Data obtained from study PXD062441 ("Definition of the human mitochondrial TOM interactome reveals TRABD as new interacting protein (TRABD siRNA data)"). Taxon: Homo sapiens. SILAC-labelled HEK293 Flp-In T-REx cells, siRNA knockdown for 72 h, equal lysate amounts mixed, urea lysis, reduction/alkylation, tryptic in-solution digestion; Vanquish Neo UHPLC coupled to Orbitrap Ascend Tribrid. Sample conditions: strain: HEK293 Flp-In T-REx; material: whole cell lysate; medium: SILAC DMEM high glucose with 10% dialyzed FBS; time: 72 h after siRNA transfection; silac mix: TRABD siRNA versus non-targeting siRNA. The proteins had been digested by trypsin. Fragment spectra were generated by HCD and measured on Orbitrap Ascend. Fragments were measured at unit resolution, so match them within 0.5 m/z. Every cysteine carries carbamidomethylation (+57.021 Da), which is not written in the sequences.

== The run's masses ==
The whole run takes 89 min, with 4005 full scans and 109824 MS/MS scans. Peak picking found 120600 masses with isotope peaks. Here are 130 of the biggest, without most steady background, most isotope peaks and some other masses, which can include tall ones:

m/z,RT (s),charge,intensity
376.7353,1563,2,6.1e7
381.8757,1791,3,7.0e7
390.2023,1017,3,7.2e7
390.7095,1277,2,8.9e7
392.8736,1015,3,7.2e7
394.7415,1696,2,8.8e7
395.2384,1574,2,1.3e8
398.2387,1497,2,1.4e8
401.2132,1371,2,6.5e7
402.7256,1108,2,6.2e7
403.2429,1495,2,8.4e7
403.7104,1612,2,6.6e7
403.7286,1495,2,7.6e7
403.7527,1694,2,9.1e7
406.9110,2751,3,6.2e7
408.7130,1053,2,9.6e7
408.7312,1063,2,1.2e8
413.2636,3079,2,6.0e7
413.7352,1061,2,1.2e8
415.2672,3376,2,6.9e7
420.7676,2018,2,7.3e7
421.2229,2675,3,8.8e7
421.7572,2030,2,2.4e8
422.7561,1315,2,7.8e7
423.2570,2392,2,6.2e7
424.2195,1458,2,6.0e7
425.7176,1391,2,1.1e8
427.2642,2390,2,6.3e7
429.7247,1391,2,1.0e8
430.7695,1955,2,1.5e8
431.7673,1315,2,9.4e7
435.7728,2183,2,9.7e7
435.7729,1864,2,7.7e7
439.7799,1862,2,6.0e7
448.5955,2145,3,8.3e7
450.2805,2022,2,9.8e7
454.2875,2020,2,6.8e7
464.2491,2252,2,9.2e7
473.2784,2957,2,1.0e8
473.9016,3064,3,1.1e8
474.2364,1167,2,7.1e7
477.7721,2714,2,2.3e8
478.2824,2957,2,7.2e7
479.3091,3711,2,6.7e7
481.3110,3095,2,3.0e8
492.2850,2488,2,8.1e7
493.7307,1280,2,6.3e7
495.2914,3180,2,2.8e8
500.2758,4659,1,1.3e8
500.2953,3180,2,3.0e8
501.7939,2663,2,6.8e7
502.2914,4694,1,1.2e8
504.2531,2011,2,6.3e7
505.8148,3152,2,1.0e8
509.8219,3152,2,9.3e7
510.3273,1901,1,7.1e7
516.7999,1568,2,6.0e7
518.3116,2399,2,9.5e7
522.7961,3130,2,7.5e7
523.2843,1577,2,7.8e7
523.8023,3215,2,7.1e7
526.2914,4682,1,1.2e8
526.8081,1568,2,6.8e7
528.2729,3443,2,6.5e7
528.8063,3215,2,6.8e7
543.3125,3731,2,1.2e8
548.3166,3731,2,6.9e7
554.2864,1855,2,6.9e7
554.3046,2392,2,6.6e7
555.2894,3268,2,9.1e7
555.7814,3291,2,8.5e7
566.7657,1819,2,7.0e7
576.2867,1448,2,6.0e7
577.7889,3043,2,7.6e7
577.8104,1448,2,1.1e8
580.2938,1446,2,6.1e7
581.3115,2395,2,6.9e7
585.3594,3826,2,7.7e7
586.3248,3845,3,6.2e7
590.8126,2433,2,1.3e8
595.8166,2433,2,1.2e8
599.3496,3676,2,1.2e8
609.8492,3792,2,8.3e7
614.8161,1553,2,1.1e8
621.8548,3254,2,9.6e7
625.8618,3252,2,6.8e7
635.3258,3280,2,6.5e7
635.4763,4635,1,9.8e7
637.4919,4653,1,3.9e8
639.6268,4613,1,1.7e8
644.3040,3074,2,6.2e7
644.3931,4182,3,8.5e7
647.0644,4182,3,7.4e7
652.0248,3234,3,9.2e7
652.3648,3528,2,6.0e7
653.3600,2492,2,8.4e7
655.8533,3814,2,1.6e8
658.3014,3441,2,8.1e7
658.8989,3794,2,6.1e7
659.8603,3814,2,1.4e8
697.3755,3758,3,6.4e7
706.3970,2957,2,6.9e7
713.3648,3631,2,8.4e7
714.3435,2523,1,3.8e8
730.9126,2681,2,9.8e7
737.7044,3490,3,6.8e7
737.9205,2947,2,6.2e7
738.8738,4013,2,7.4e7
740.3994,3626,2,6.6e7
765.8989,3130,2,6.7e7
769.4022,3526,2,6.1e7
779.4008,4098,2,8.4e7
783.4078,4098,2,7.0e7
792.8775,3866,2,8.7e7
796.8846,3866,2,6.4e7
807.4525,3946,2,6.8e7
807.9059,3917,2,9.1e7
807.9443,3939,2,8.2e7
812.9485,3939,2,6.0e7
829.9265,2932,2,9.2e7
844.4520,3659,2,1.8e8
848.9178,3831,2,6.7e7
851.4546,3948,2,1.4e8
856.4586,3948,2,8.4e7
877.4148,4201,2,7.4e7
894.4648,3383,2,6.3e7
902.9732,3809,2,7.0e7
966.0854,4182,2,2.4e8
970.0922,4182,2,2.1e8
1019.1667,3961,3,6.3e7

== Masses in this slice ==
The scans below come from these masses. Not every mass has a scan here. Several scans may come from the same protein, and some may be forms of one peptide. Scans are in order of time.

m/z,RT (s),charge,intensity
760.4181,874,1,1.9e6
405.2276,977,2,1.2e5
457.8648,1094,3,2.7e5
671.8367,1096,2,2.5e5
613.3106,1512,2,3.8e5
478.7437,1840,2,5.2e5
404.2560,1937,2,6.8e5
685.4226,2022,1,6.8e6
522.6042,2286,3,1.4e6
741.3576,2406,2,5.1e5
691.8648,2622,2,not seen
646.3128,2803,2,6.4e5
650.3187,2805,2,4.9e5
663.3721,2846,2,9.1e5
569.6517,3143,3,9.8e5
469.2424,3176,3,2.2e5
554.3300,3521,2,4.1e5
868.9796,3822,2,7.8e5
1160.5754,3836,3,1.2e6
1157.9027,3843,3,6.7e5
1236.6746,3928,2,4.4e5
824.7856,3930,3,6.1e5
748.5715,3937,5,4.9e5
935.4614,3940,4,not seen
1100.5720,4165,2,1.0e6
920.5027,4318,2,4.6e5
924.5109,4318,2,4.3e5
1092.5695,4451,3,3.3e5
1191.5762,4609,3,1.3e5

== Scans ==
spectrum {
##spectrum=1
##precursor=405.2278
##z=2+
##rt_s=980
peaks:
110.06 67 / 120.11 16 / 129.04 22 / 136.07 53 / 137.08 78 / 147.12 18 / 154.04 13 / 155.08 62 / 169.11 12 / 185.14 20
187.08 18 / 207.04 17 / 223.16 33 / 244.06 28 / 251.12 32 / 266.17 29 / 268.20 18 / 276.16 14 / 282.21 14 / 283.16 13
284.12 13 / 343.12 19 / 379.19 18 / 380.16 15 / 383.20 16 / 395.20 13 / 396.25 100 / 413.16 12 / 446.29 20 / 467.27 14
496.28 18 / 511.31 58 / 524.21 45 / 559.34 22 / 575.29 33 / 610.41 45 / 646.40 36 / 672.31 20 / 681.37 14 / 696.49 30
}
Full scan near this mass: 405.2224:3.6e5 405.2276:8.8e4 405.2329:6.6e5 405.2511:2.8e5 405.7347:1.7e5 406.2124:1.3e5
Annotated peaks: y1 at 185.14; y2 at 282.21; y3 at 383.20; y4 at 496.28; y5 at 610.41; y6 at 681.37; b2 at 129.04; p-H2O²⁺ at 396.25
Top candidate: AGANITPR[Label:13C(6)15N(4)]
Conf.: confident, 99%
Source protein: Serine/threonine-protein kinase PLK1 (PLK1, P53350)

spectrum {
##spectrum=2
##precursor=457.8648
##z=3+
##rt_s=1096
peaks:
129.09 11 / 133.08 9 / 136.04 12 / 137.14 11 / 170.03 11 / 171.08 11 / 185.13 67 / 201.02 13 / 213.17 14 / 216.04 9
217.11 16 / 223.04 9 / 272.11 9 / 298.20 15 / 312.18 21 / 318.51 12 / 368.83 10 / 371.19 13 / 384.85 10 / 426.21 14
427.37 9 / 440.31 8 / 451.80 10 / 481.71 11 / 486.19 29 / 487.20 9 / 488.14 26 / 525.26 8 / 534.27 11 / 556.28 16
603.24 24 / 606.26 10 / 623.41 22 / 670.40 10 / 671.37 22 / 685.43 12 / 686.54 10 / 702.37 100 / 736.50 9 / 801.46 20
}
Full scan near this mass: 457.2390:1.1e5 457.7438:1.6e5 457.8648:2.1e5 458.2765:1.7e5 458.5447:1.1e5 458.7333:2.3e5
Annotated peaks: y1 at 185.13; y3 at 371.19; y4 at 486.19; y5 at 623.41; y5²⁺ at 312.18; y6 at 736.50; y6²⁺ at 368.83; y7²⁺ at 426.21; y9²⁺ at 534.27; b6²⁺ at 318.51; a1 at 133.08; y11²⁺ or y5-NH3 at 606.26; y4+i at 487.20
Top candidate: CGSSEDLHDSVR[Label:13C(6)15N(4)]
Conf.: confident, 99%
Source protein: Hepatoma-derived growth factor-related protein 2 (HDGFL2, Q7Z4V5)

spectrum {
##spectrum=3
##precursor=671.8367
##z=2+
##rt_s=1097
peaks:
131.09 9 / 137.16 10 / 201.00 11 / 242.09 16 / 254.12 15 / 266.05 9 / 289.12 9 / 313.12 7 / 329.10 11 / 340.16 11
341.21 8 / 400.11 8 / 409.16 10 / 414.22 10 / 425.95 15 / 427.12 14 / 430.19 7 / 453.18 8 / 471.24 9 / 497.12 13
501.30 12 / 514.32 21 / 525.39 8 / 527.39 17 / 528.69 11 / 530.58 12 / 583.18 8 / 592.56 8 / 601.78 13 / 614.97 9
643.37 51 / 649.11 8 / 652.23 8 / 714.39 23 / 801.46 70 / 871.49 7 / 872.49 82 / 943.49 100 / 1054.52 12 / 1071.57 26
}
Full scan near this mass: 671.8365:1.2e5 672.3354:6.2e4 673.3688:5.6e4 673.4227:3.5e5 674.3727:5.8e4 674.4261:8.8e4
Annotated peaks: y3 at 340.16; y5 at 514.32; y6 at 643.37; y7 at 714.39; y8 at 801.46; y9 at 872.49; y10 at 943.49; y11 at 1071.57; b4 at 400.11; b5 at 471.24; y1-H2O at 137.16; y11-NH3 at 1054.52; y11-H2O²⁺ at 527.39; b3-H2O at 254.12; b5-H2O at 453.18; b6-NH3 at 525.39; a2 at 131.09
Top candidate: ASIQAASAESSGQK[Label:13C(6)15N(2)]
Conf.: confident, 99%
Source protein: Deoxynucleotidyltransferase terminal-interacting protein 2 (DNTTIP2, Q5QJE6)

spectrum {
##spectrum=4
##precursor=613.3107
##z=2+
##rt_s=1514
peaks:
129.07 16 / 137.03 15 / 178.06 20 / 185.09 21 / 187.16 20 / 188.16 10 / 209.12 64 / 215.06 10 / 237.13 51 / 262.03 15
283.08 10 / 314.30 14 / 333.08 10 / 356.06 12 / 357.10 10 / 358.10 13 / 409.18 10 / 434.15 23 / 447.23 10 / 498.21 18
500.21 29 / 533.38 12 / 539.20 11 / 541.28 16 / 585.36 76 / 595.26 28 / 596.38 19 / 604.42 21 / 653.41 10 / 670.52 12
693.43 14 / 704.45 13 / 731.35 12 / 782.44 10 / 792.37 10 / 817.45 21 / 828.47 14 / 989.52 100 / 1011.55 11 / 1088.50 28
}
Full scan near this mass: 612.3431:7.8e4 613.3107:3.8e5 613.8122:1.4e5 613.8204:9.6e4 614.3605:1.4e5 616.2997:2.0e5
Annotated peaks: y2 at 262.03; y3 at 333.08; y4 at 434.15; y5 at 533.38; y7 at 704.45; y8 at 817.45; y10 at 989.52; y11 at 1088.50; b2 at 237.13; b4 at 409.18; b7 at 693.43; b8 at 792.37; y1-H2O at 129.07; a2 at 209.12; p-H2O²⁺ at 604.42
Top candidate: HVGDLGNVTADK
Conf.: confident, 99%
Source protein: Superoxide dismutase [Cu-Zn] (SOD1, P00441)

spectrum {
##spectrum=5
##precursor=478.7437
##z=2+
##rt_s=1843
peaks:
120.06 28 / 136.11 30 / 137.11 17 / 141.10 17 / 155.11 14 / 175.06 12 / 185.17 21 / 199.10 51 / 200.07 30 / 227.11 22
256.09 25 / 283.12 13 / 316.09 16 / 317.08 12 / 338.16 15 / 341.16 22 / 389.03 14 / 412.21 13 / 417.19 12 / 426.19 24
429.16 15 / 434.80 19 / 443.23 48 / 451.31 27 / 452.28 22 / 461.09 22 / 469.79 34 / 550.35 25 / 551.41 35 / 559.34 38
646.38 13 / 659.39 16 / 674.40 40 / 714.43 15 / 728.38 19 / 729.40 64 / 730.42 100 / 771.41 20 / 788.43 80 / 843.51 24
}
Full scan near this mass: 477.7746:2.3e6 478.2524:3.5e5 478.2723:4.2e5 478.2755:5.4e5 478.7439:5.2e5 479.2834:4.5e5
Annotated peaks: y1 at 185.17; y3 at 412.21; y4 at 559.34; y5 at 674.40; y6 at 788.43; y7²⁺ at 443.23; b3 at 283.12; b6 at 659.39; y6-NH3 at 771.41; a2 at 141.10; p-H2O²⁺ at 469.79; F immonium at 120.06
Top candidate: APNDFNLR[Label:13C(6)15N(4)]
Conf.: confident, 99%
Source protein: Glycogen phosphorylase, liver form (PYGL, P06737)

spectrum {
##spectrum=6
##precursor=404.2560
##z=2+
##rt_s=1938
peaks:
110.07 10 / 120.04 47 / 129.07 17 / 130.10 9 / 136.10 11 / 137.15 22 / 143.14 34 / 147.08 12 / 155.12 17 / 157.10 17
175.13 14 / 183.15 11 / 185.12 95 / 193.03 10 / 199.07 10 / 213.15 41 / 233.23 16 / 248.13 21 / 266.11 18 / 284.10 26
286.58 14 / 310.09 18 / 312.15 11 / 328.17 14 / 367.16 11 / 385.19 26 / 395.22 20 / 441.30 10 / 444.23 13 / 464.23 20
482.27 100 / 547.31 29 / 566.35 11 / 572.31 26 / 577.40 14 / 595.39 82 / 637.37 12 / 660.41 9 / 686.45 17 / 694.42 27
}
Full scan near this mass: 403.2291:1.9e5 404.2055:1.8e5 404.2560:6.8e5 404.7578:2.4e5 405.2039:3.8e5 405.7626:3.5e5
Annotated peaks: y1 at 155.12; y2 at 284.10; y3 at 385.19; y4 at 482.27; y5 at 595.39; y6 at 694.42; b2 at 213.15; y1-H2O at 137.15; y2-H2O at 266.11; y3-H2O at 367.16; y4-H2O at 464.23; a2 at 185.12; p-H2O²⁺ at 395.22
Top candidate: IVLPTEK[Label:13C(6)15N(2)]
Conf.: confident, 99%
Source protein: Deoxynucleotidyltransferase terminal-interacting protein 2 (DNTTIP2, Q5QJE6)

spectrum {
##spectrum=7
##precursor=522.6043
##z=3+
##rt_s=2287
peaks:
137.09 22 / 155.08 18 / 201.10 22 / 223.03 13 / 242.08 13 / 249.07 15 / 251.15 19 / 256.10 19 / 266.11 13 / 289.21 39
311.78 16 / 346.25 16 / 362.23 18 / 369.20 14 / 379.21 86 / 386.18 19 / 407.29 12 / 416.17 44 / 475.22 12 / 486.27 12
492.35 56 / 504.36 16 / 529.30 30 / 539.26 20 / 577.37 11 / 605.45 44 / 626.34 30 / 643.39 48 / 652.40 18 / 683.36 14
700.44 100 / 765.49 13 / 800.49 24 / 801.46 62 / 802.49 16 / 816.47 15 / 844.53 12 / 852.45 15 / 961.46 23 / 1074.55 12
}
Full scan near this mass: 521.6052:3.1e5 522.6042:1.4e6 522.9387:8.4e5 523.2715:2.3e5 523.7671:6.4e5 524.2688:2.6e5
Annotated peaks: y1 at 155.08; y2 at 256.10; y3 at 416.17; y4 at 529.30; y5 at 643.39; y6 at 700.44; y7 at 801.46; y8 at 961.46; y9 at 1074.55; b2 at 242.08; b3 at 379.21; b4 at 492.35; b5 at 605.45; b6 at 765.49; y1-H2O at 137.09; y5-NH3 at 626.34; y6-NH3 at 683.36; b3-NH3 at 362.23; b4-NH3 at 475.22; a5 at 577.37; y7+i at 802.49
Top candidate: IQHILCTGNLCTK[Label:13C(6)15N(2)]
Conf.: confident, 99%
Source protein: Vacuolar protein sorting-associated protein 29 (VPS29, Q9UBQ0)

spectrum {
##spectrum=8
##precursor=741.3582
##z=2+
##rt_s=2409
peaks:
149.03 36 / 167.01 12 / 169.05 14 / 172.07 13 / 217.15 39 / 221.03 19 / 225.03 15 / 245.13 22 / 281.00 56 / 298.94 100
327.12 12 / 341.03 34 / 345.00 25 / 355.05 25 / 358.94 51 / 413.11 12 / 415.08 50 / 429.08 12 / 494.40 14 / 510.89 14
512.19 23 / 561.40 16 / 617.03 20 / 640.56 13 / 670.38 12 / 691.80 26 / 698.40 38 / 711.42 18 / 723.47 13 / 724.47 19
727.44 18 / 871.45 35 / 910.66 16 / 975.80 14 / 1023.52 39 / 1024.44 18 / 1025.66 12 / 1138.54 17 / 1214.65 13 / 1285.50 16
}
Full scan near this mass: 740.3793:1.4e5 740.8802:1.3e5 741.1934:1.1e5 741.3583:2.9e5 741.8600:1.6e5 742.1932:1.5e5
Annotated peaks: y4 at 494.40; y6 at 711.42; y7 at 871.45; y10 at 1214.65; y11 at 1285.50; y12²⁺ at 691.80; b5 at 512.19; y1-H2O at 167.01; a2 at 169.05; a4 at 355.05
Top candidate: VPADEVCGCPLVR[Label:13C(6)15N(4)]
Conf.: fairly confident, 90%
Source protein: CXXC-type zinc finger protein 1 (CXXC1, Q9P0U4)

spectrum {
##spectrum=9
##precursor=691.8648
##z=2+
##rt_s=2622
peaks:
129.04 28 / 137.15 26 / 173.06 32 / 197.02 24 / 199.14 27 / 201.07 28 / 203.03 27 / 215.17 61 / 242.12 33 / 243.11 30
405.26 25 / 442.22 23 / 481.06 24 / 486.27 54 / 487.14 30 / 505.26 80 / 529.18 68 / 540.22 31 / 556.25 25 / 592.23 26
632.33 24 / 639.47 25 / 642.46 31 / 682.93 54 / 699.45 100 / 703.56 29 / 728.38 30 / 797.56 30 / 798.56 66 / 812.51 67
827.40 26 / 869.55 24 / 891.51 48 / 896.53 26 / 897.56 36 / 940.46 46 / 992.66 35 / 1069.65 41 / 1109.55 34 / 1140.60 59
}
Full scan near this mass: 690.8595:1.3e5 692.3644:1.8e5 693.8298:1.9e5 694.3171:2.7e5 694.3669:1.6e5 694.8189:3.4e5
Annotated peaks: y4 at 442.22; y5 at 529.18; y6 at 642.46; y7 at 699.45; y8 at 812.51; y9 at 940.46; y10 at 1069.65; y11 at 1140.60; y1-H2O at 137.15; a2 at 215.17; p-H2O²⁺ at 682.93
Top candidate: ELAEQLGLSTGEK[Label:13C(6)15N(2)]
Conf.: confident, 99%
Source protein: Eukaryotic translation initiation factor 3 subunit G (EIF3G, O75821)

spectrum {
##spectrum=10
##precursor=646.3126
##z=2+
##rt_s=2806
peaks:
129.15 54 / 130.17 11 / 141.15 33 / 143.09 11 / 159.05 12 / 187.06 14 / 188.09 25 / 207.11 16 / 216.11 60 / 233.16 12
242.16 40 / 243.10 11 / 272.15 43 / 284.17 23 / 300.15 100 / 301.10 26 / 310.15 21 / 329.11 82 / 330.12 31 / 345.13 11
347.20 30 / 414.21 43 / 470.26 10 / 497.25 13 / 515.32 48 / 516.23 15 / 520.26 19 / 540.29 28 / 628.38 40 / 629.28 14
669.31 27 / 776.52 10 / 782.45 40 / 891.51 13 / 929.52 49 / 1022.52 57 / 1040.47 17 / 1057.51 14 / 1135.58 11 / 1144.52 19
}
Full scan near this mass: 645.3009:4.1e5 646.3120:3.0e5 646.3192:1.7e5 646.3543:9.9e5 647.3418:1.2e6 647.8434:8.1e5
Annotated peaks: y2 at 310.15; y4 at 540.29; y5 at 669.31; y6 at 782.45; y7 at 929.52; y8 at 1057.51; y9 at 1144.52; y1-H2O at 129.15; y8-NH3 at 1040.47; y8-H2O²⁺ at 520.26; b3-H2O at 345.13; a2 at 207.11
Top candidate: FSQFLETEYK
Conf.: confident, 99%
Source protein: Glycogen phosphorylase, liver form (PYGL, P06737)

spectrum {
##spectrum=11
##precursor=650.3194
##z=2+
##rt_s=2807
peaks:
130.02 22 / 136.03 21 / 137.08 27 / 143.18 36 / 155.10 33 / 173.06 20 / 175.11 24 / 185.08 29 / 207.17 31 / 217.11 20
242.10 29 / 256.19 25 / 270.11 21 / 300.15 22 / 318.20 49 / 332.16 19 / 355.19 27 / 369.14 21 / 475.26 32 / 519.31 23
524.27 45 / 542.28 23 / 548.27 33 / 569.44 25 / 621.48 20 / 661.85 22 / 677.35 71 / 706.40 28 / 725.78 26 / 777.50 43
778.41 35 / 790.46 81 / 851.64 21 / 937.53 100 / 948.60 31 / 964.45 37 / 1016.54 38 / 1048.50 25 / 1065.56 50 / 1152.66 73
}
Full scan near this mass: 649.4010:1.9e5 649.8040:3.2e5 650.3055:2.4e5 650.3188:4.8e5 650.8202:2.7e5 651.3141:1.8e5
Relative to scan 10, the neutral mass is about 8.01 Da heavier. Moved by the same mass: scan 10's y2 to 318.20, y4 to 548.27, y5 to 677.35, y6 to 790.46, y7 to 937.53.
Annotated peaks: y1 at 155.10; y2 at 318.20; y4 at 548.27; y5 at 677.35; y6 at 790.46; y7 at 937.53; y8 at 1065.56; y9 at 1152.66; y1-H2O at 137.08; y2-H2O at 300.15; y8-NH3 at 1048.50; b2-H2O at 217.11; b8-H2O at 964.45; a2 at 207.17; Y immonium at 136.03
Top candidate: FSQFLETEYK[Label:13C(6)15N(2)]
Conf.: confident, 99%
Source protein: Glycogen phosphorylase, liver form (PYGL, P06737)

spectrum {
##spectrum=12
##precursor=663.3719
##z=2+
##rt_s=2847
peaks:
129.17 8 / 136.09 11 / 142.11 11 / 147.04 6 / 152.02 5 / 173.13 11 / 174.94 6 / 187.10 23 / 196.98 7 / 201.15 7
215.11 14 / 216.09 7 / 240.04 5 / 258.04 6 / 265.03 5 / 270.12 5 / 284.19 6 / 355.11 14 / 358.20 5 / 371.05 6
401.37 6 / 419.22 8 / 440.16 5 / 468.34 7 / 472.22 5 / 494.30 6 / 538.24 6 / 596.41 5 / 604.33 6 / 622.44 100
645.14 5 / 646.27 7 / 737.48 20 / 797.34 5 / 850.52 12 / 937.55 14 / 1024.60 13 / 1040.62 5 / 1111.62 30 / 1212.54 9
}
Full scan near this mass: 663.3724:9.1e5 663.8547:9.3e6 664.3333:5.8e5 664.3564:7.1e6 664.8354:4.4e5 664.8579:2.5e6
Annotated peaks: y3 at 355.11; y4 at 468.34; y6 at 622.44; y7 at 737.48; y8 at 850.52; y9 at 937.55; y10 at 1024.60; y11 at 1111.62; y12 at 1212.54; b2 at 215.11; y6-H2O at 604.33; b3-H2O at 284.19; b11-H2O at 1040.62; a2 at 187.10
Top candidate: LTSSSIDPGLSIK[Label:13C(6)15N(2)]
Conf.: confident, 99%
Source protein: Deoxynucleotidyltransferase terminal-interacting protein 2 (DNTTIP2, Q5QJE6)

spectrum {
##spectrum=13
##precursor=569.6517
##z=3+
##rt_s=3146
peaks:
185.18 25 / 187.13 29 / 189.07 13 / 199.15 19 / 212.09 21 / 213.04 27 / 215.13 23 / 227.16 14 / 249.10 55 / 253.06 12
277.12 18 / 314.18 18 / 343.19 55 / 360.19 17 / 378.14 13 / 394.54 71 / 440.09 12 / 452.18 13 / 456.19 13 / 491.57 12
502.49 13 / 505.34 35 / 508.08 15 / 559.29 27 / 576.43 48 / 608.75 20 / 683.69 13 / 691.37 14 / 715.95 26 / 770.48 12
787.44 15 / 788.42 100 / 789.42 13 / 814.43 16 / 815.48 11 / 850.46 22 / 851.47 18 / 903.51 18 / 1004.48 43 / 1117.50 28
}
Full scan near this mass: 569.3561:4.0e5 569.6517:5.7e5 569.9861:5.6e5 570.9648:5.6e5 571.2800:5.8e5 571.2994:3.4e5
Annotated peaks: y4 at 505.34; y4²⁺ at 253.06; y5 at 576.43; y6 at 691.37; y7 at 788.42; y7²⁺ at 394.54; y8 at 903.51; y8²⁺ at 452.18; y9 at 1004.48; y10 at 1117.50; y11²⁺ at 608.75; y13²⁺ at 715.95; b2 at 277.12; b3 at 378.14; b3-H2O at 360.19; a2 at 249.10; y10²⁺ or y5-NH3 at 559.29; y7+i at 789.42
Top candidate: LYTLVLTDPDAPSR[Label:13C(6)15N(4)]K[Label:13C(6)15N(2)]
Conf.: confident, 99%
Source protein: Phosphatidylethanolamine-binding protein 1 (PEBP1, P30086)

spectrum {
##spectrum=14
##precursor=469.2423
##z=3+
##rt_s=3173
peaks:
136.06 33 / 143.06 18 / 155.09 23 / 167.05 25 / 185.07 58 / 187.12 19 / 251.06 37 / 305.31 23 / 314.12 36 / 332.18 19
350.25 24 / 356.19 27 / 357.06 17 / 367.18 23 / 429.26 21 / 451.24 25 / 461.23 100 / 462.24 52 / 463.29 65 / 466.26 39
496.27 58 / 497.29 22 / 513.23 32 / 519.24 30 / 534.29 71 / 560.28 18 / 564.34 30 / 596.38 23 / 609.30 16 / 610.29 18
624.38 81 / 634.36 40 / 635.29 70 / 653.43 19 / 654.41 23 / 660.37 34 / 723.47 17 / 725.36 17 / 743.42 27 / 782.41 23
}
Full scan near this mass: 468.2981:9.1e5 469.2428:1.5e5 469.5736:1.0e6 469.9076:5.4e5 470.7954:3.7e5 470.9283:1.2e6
Annotated peaks: y1 at 185.07; y2 at 332.18; y4 at 534.29; y5 at 635.29; y6 at 782.41; b3 at 367.18; b4 at 496.27; b5 at 624.38; y2-H2O at 314.12; b3-NH3 at 350.25; y1-H2O or y2²⁺ at 167.05; b4+i at 497.29
Top candidate: R[Label:13C(6)15N(4)]ISEQFTAMFR[Label:13C(6)15N(4)]
Conf.: confident, 99%
Source protein: Tubulin beta chain (TUBB, P07437) (or a close relative)

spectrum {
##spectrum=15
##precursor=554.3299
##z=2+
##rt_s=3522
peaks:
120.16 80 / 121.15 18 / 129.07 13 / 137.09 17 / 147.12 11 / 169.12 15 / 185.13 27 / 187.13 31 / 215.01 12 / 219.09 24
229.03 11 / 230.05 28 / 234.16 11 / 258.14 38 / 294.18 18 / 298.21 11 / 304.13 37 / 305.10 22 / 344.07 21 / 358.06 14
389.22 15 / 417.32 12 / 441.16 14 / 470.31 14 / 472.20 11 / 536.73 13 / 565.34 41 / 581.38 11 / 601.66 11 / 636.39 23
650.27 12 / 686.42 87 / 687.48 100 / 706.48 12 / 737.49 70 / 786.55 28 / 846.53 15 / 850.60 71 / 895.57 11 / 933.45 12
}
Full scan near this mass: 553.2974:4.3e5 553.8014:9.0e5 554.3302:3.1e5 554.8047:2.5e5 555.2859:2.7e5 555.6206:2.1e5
Annotated peaks: y1 at 185.13; y2 at 298.21; y5 at 565.34; y6 at 636.39; y7 at 737.49; y8 at 850.60; b2 at 258.14; b4 at 472.20; a2 at 230.05; a9 at 895.57
Top candidate: AWITAPVALR[Label:13C(6)15N(4)]
Conf.: confident, 99%
Source protein: Desmoglein-2 (DSG2, Q14126)

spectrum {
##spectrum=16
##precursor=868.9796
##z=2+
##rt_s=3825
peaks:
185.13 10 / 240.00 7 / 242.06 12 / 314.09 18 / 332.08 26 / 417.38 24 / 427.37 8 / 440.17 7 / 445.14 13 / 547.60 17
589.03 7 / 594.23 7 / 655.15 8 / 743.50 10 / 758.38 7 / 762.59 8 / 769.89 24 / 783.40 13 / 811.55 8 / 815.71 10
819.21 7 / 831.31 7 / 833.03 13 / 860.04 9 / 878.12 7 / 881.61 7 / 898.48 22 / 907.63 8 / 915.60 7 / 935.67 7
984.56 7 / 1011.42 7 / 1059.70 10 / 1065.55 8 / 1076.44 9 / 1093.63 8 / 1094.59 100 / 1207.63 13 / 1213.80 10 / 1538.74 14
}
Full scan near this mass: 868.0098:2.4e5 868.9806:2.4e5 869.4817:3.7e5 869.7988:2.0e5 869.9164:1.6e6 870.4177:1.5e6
Annotated peaks: y1 at 185.13; y2 at 242.06; y7 at 655.15; y8 at 783.40; y9 at 898.48; y11 at 1094.59; y11²⁺ at 547.60; y12 at 1207.63; y15 at 1538.74; y15²⁺ at 769.89; b10-NH3 at 1065.55; a8 at 811.55; p-H2O²⁺ at 860.04
Top candidate: VVPSFLPVDQGGSLVGR[Label:13C(6)15N(4)]
Conf.: confident, 99%
Source protein: Desmoglein-2 (DSG2, Q14126)

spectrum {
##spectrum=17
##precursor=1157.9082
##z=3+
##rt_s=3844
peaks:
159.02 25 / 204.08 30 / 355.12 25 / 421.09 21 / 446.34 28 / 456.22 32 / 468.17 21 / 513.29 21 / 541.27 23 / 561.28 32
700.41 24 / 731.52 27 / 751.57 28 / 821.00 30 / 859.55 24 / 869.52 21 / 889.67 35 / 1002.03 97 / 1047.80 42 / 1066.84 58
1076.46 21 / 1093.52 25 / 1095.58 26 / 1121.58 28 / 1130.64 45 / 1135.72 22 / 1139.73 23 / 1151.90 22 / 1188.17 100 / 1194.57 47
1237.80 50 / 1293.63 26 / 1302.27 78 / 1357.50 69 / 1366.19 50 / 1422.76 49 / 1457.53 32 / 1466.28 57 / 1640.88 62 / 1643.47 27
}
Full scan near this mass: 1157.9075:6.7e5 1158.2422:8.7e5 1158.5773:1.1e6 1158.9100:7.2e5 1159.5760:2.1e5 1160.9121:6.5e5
Annotated peaks: y2 at 204.08; y4 at 446.34; y5 at 561.28; y7 at 731.52; y9 at 859.55; y11 at 1093.52; y12 at 1194.57; y13 at 1293.63; y16 at 1640.88; y16²⁺ at 821.00; y17²⁺ at 889.67; y19²⁺ at 1002.03; y21²⁺ at 1130.64; y22²⁺ at 1188.17; y23²⁺ at 1237.80; y24²⁺ at 1302.27; y25²⁺ at 1366.19; y26²⁺ at 1422.76; y27²⁺ at 1466.28; y29³⁺ at 1047.80; y30³⁺ at 1066.84; y31²⁺ at 1643.47; b5 at 541.27; b8 at 869.52; b20²⁺ at 1139.73; y11-NH3 at 1076.46; y21-H2O²⁺ at 1121.58; a5 at 513.29; p-H2O³⁺ at 1151.90
Top candidate: WSGPLSLQEVDEQPQHPLHVTYAGAAVDELGK
Conf.: confident, 99%
Source protein: Phosphatidylethanolamine-binding protein 1 (PEBP1, P30086)

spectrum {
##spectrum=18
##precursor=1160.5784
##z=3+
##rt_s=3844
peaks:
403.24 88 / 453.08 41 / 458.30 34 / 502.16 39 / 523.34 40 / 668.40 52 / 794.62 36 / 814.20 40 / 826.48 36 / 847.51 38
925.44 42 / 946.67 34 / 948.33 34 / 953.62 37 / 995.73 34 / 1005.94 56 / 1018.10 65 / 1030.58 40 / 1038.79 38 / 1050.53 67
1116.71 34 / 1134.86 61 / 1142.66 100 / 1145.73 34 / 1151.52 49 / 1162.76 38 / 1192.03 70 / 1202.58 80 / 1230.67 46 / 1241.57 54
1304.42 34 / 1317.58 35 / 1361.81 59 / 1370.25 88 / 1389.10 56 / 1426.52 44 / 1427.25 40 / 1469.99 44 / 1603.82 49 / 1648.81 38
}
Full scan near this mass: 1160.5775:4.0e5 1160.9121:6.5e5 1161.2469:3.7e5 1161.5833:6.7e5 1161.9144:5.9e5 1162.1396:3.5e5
Against scan 17, this peptide measures about 8.01 Da heavier. Moved by the same mass, divided by the ion's charge: that scan's y12 to 1202.58, y16 to 1648.81, y19²⁺ to 1005.94, y21²⁺ to 1134.86, y22²⁺ to 1192.03.
Annotated peaks: y6 at 668.40; y12 at 1202.58; y16 at 1648.81; y19²⁺ at 1005.94; y21²⁺ at 1134.86; y22²⁺ at 1192.03; y23²⁺ at 1241.57; y25²⁺ at 1370.25; y26²⁺ at 1426.52; y30²⁺ at 1603.82
Top candidate: WSGPLSLQEVDEQPQHPLHVTYAGAAVDELGK[Label:13C(6)15N(2)]
Conf.: fairly confident, 90%
Source protein: Phosphatidylethanolamine-binding protein 1 (PEBP1, P30086)

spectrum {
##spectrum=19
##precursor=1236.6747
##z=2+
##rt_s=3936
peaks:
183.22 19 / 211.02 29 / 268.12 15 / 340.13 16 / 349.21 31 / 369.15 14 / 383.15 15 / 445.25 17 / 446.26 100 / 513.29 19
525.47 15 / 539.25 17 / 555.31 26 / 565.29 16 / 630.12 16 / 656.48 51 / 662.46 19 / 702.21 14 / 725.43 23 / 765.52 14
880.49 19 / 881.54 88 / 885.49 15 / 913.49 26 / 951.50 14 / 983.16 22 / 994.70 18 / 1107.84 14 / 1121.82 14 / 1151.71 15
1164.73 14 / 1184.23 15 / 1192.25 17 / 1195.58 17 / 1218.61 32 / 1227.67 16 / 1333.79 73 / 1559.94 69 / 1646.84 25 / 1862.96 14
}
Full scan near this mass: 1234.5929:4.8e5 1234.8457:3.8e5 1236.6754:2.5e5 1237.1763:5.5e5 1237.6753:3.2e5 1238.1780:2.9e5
Annotated peaks: y3 at 349.21; y4 at 446.26; y6 at 656.48; y9 at 881.54; y10 at 994.70; y11 at 1107.84; y13 at 1333.79; y15 at 1559.94; y16 at 1646.84; y18 at 1862.96; y23²⁺ at 1151.71; b3 at 268.12; b8 at 725.43; b10 at 913.49; y19-H2O²⁺ at 951.50; b13-H2O at 1218.61; a6 at 525.47; a10 at 885.49; p-H2O²⁺ at 1227.67
Top candidate: GIPLATGDTSPEPELLPGAPLPPPK[Label:13C(6)15N(2)]
Conf.: confident, 99%
Source protein: Eukaryotic translation initiation factor 3 subunit G (EIF3G, O75821)

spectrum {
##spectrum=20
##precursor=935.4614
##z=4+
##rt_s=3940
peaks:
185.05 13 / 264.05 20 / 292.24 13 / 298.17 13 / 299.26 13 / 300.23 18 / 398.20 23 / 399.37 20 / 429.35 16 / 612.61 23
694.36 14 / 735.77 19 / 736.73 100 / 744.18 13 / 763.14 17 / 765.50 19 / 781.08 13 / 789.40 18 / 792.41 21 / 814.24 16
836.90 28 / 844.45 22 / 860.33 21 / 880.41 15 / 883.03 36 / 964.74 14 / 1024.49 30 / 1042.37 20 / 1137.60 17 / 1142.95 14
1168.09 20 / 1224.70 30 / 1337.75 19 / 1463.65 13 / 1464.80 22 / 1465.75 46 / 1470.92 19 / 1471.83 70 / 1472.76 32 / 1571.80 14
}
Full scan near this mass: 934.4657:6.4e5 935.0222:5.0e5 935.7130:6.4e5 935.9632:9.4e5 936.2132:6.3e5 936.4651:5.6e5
Annotated peaks: y1 at 185.05; y6 at 765.50; y7 at 880.41; y9 at 1024.49; y10 at 1137.60; y11 at 1224.70; y12 at 1337.75; b8 at 792.41; b14²⁺ at 694.36; b15²⁺ at 744.18; b17²⁺ at 836.90; y30-H2O²⁺ at 1571.80
Top candidate: HVGDLGNVTADK[Label:13C(6)15N(2)]DGVADVSIEDSVISLSGDHCIIGR[Label:13C(6)15N(4)]
Conf.: fairly confident, 90%
Source protein: Superoxide dismutase [Cu-Zn] (SOD1, P00441)

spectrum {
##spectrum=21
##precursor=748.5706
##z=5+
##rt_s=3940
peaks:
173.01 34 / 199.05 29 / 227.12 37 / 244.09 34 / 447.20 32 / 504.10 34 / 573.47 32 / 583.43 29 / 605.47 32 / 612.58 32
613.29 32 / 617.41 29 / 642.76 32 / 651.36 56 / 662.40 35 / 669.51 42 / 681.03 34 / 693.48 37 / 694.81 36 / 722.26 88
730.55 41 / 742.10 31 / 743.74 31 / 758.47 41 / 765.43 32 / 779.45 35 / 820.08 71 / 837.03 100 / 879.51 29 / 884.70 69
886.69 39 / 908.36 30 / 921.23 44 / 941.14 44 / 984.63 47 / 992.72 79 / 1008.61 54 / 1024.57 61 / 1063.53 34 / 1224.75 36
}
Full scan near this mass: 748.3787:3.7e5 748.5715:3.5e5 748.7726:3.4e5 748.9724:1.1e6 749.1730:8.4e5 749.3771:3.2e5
The same neutral mass as scan 20, in a different charge state and at about the same time. Recurring here: scan 20's b17²⁺, y6, y9 and y11.
Annotated peaks: y6 at 765.43; y9 at 1024.57; y11 at 1224.75; y16²⁺ at 884.70; y18²⁺ at 984.63; b7 at 693.48; b17²⁺ at 837.03; b18²⁺ at 886.69
Top candidate: HVGDLGNVTADK[Label:13C(6)15N(2)]DGVADVSIEDSVISLSGDHCIIGR[Label:13C(6)15N(4)]
Conf.: fairly confident, 90%
Source protein: Superoxide dismutase [Cu-Zn] (SOD1, P00441)

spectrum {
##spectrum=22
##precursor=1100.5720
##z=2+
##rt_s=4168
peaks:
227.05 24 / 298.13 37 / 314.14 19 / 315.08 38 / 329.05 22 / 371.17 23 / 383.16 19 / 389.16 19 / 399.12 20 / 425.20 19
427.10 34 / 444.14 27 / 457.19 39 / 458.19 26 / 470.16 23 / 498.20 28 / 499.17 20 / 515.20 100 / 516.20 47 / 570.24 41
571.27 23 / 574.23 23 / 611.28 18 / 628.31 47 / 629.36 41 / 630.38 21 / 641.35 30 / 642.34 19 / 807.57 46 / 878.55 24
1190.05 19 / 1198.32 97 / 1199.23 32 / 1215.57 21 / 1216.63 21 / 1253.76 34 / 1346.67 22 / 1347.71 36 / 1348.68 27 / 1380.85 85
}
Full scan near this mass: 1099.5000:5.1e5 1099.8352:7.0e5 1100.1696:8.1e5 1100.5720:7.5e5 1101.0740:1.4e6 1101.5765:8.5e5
Annotated peaks: y7 at 807.57; y8 at 878.55; y12 at 1380.85; b3 at 389.16; b3-H2O at 371.17
Top candidate: TWTLCGTPEYLAPEIILSK[Label:13C(6)15N(2)]
Conf.: tentative, 55%
Source protein: cAMP-dependent protein kinase catalytic subunit alpha (PRKACA, P17612) (or a close relative), if the peptide is right

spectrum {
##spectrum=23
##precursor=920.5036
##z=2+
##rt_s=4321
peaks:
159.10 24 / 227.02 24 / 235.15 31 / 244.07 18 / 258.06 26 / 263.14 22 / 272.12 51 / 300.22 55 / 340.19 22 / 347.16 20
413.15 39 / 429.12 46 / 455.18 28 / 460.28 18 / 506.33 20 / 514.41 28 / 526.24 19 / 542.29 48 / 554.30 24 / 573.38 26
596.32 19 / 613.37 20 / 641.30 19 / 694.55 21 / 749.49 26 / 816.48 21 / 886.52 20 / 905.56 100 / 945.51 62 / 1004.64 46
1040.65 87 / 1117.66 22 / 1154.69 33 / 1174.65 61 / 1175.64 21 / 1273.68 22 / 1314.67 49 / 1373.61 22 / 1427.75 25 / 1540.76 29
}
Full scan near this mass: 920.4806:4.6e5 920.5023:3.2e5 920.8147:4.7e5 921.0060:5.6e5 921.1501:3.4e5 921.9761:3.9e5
Annotated peaks: y3 at 347.16; y4 at 460.28; y5 at 573.38; y8 at 886.52; y10 at 1040.65; y11 at 1154.69; y12 at 1314.67; y13 at 1427.75; y14 at 1540.76; b2 at 300.22; b3 at 413.15; b4 at 526.24; y2-H2O at 258.06; a2 at 272.12
Top candidate: WLLLCNPGLAELIAEK
Conf.: confident, 99%
Source protein: Glycogen phosphorylase, liver form (PYGL, P06737)

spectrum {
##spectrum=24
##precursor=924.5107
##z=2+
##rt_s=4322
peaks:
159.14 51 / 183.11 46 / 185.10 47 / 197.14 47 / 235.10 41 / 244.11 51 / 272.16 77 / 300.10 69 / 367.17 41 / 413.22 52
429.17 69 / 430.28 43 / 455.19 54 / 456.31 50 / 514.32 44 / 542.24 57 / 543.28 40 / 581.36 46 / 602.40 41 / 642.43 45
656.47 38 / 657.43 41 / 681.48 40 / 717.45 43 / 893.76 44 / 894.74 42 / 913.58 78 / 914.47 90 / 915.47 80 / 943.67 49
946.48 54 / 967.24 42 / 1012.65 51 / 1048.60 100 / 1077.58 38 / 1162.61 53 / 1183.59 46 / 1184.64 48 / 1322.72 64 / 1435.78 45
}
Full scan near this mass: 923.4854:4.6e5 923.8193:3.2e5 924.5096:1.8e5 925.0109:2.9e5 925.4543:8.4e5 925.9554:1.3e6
Relative to scan 23, this peptide measures about 8.01 Da heavier. The peaks in common include that scan's b2 and b3. Shifted by that mass: that scan's y5 to 581.36, y10 to 1048.60, y11 to 1162.61, y12 to 1322.72, y13 to 1435.78.
Annotated peaks: y5 at 581.36; y10 at 1048.60; y11 at 1162.61; y12 at 1322.72; y13 at 1435.78; b2 at 300.10; b3 at 413.22; a2 at 272.16
Top candidate: WLLLCNPGLAELIAEK[Label:13C(6)15N(2)]
Conf.: fairly confident, 85%
Source protein: Glycogen phosphorylase, liver form (PYGL, P06737)

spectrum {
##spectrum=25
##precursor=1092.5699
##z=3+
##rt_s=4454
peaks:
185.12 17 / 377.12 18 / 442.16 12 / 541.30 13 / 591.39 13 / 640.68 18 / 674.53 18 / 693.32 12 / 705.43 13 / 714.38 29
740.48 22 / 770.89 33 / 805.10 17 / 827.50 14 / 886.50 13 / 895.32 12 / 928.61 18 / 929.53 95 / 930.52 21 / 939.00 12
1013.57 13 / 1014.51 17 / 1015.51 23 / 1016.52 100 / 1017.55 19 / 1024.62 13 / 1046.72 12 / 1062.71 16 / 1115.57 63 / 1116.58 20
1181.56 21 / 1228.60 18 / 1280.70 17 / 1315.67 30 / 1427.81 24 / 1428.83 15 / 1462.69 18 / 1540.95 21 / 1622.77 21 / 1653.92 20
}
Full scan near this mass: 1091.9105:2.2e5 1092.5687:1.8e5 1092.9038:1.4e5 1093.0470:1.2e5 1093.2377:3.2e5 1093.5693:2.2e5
Annotated peaks: y1 at 185.12; y5 at 674.53; y8 at 929.53; y9 at 1016.52; y10 at 1115.57; y11 at 1228.60; y12 at 1315.67; y13 at 1462.69; y14 at 1622.77; b3 at 377.12; b6 at 740.48; b10 at 1181.56; b10²⁺ at 591.39; b11 at 1280.70; b12 at 1427.81; b12²⁺ at 714.38; b13 at 1540.95; b13²⁺ at 770.89; b14 at 1653.92; b14²⁺ at 827.50; b17²⁺ at 1024.62; b17-H2O²⁺ at 1015.51; y8+i at 930.52; y9+i at 1017.55; y10+i at 1116.58; b12+i at 1428.83
Top candidate: LR[Label:13C(6)15N(4)]PLSYPQTDVFLICFSLVSPASFENVR[Label:13C(6)15N(4)]
Conf.: confident, 99%
Source protein: Ras-related C3 botulinum toxin substrate 1 (RAC1, P63000) (or a close relative)

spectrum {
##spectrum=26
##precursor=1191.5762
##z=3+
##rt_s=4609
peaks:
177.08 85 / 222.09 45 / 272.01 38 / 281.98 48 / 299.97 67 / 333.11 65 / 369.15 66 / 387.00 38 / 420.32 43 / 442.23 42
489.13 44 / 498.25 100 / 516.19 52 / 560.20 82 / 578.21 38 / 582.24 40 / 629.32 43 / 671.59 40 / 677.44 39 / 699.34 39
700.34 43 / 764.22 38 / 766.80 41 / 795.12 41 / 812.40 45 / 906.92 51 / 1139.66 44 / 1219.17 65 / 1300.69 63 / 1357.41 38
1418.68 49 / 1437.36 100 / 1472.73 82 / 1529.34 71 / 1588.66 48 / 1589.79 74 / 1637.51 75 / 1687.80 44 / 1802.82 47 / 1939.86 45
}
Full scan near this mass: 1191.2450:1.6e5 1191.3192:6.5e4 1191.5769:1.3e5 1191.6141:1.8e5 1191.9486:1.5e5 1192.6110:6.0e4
Annotated peaks: none made
Top candidate: none found

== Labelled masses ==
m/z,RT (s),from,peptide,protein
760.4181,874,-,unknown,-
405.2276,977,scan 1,AGANITPR[Label:13C(6)15N(4)],PLK1
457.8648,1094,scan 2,CGSSEDLHDSVR[Label:13C(6)15N(4)],HDGFL2
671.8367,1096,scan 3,ASIQAASAESSGQK[Label:13C(6)15N(2)],DNTTIP2
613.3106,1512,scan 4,HVGDLGNVTADK,SOD1
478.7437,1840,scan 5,APNDFNLR[Label:13C(6)15N(4)],PYGL
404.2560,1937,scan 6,IVLPTEK[Label:13C(6)15N(2)],DNTTIP2
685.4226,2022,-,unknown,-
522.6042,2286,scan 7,IQHILCTGNLCTK[Label:13C(6)15N(2)],VPS29
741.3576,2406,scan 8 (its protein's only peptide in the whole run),VPADEVCGCPLVR[Label:13C(6)15N(4)],CXXC1 (rests on one peptide)
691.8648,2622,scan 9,ELAEQLGLSTGEK[Label:13C(6)15N(2)],EIF3G
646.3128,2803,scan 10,FSQFLETEYK,PYGL
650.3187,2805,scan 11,FSQFLETEYK[Label:13C(6)15N(2)],PYGL
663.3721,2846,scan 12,LTSSSIDPGLSIK[Label:13C(6)15N(2)],DNTTIP2
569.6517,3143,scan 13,LYTLVLTDPDAPSR[Label:13C(6)15N(4)]K[Label:13C(6)15N(2)],PEBP1
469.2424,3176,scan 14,R[Label:13C(6)15N(4)]ISEQFTAMFR[Label:13C(6)15N(4)],TUBB (or a close relative)
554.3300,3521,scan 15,AWITAPVALR[Label:13C(6)15N(4)],DSG2
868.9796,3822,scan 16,VVPSFLPVDQGGSLVGR[Label:13C(6)15N(4)],DSG2
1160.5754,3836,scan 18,WSGPLSLQEVDEQPQHPLHVTYAGAAVDELGK[Label:13C(6)15N(2)],PEBP1
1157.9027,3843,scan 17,WSGPLSLQEVDEQPQHPLHVTYAGAAVDELGK,PEBP1
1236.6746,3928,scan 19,GIPLATGDTSPEPELLPGAPLPPPK[Label:13C(6)15N(2)],EIF3G
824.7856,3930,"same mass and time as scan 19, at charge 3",GIPLATGDTSPEPELLPGAPLPPPK[Label:13C(6)15N(2)],EIF3G
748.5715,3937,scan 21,HVGDLGNVTADK[Label:13C(6)15N(2)]DGVADVSIEDSVISLSGDHCIIGR[Label:13C(6)15N(4)],SOD1
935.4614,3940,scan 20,HVGDLGNVTADK[Label:13C(6)15N(2)]DGVADVSIEDSVISLSGDHCIIGR[Label:13C(6)15N(4)],SOD1
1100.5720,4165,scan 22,TWTLCGTPEYLAPEIILSK[Label:13C(6)15N(2)] (uncertain),"PRKACA (or a close relative), if the peptide is right"
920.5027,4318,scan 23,WLLLCNPGLAELIAEK,PYGL
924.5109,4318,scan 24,WLLLCNPGLAELIAEK[Label:13C(6)15N(2)],PYGL
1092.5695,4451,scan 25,LR[Label:13C(6)15N(4)]PLSYPQTDVFLICFSLVSPASFENVR[Label:13C(6)15N(4)],RAC1 (or a close relative)
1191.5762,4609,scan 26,unknown,-

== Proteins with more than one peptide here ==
- Scans 3, 6 and 12: 3 peptides of Deoxynucleotidyltransferase terminal-interacting protein 2 (DNTTIP2, Q5QJE6). These scans cover residues 11-24, 153-159 and 559-571 of its 756 residues.
- Scans 4, 20 and 21: 2 peptides of Superoxide dismutase [Cu-Zn] (SOD1, P00441). These scans cover residues 81-116 of its 154 residues.
- Scans 5, 10, 11, 23 and 24: 3 peptides of Glycogen phosphorylase, liver form (PYGL, P06737). These scans cover residues 249-256, 492-507 and 546-555 of its 847 residues.
- Scans 9 and 19: 2 peptides of Eukaryotic translation initiation factor 3 subunit G (EIF3G, O75821). These scans cover residues 33-57 and 181-193 of its 320 residues.
- Scans 13, 17 and 18: 2 peptides of Phosphatidylethanolamine-binding protein 1 (PEBP1, P30086). These scans cover residues 8-39 and 63-77 of its 187 residues.
- Scans 15 and 16: 2 peptides of Desmoglein-2 (DSG2, Q14126). These scans cover residues 50-59 and 668-684 of its 1118 residues.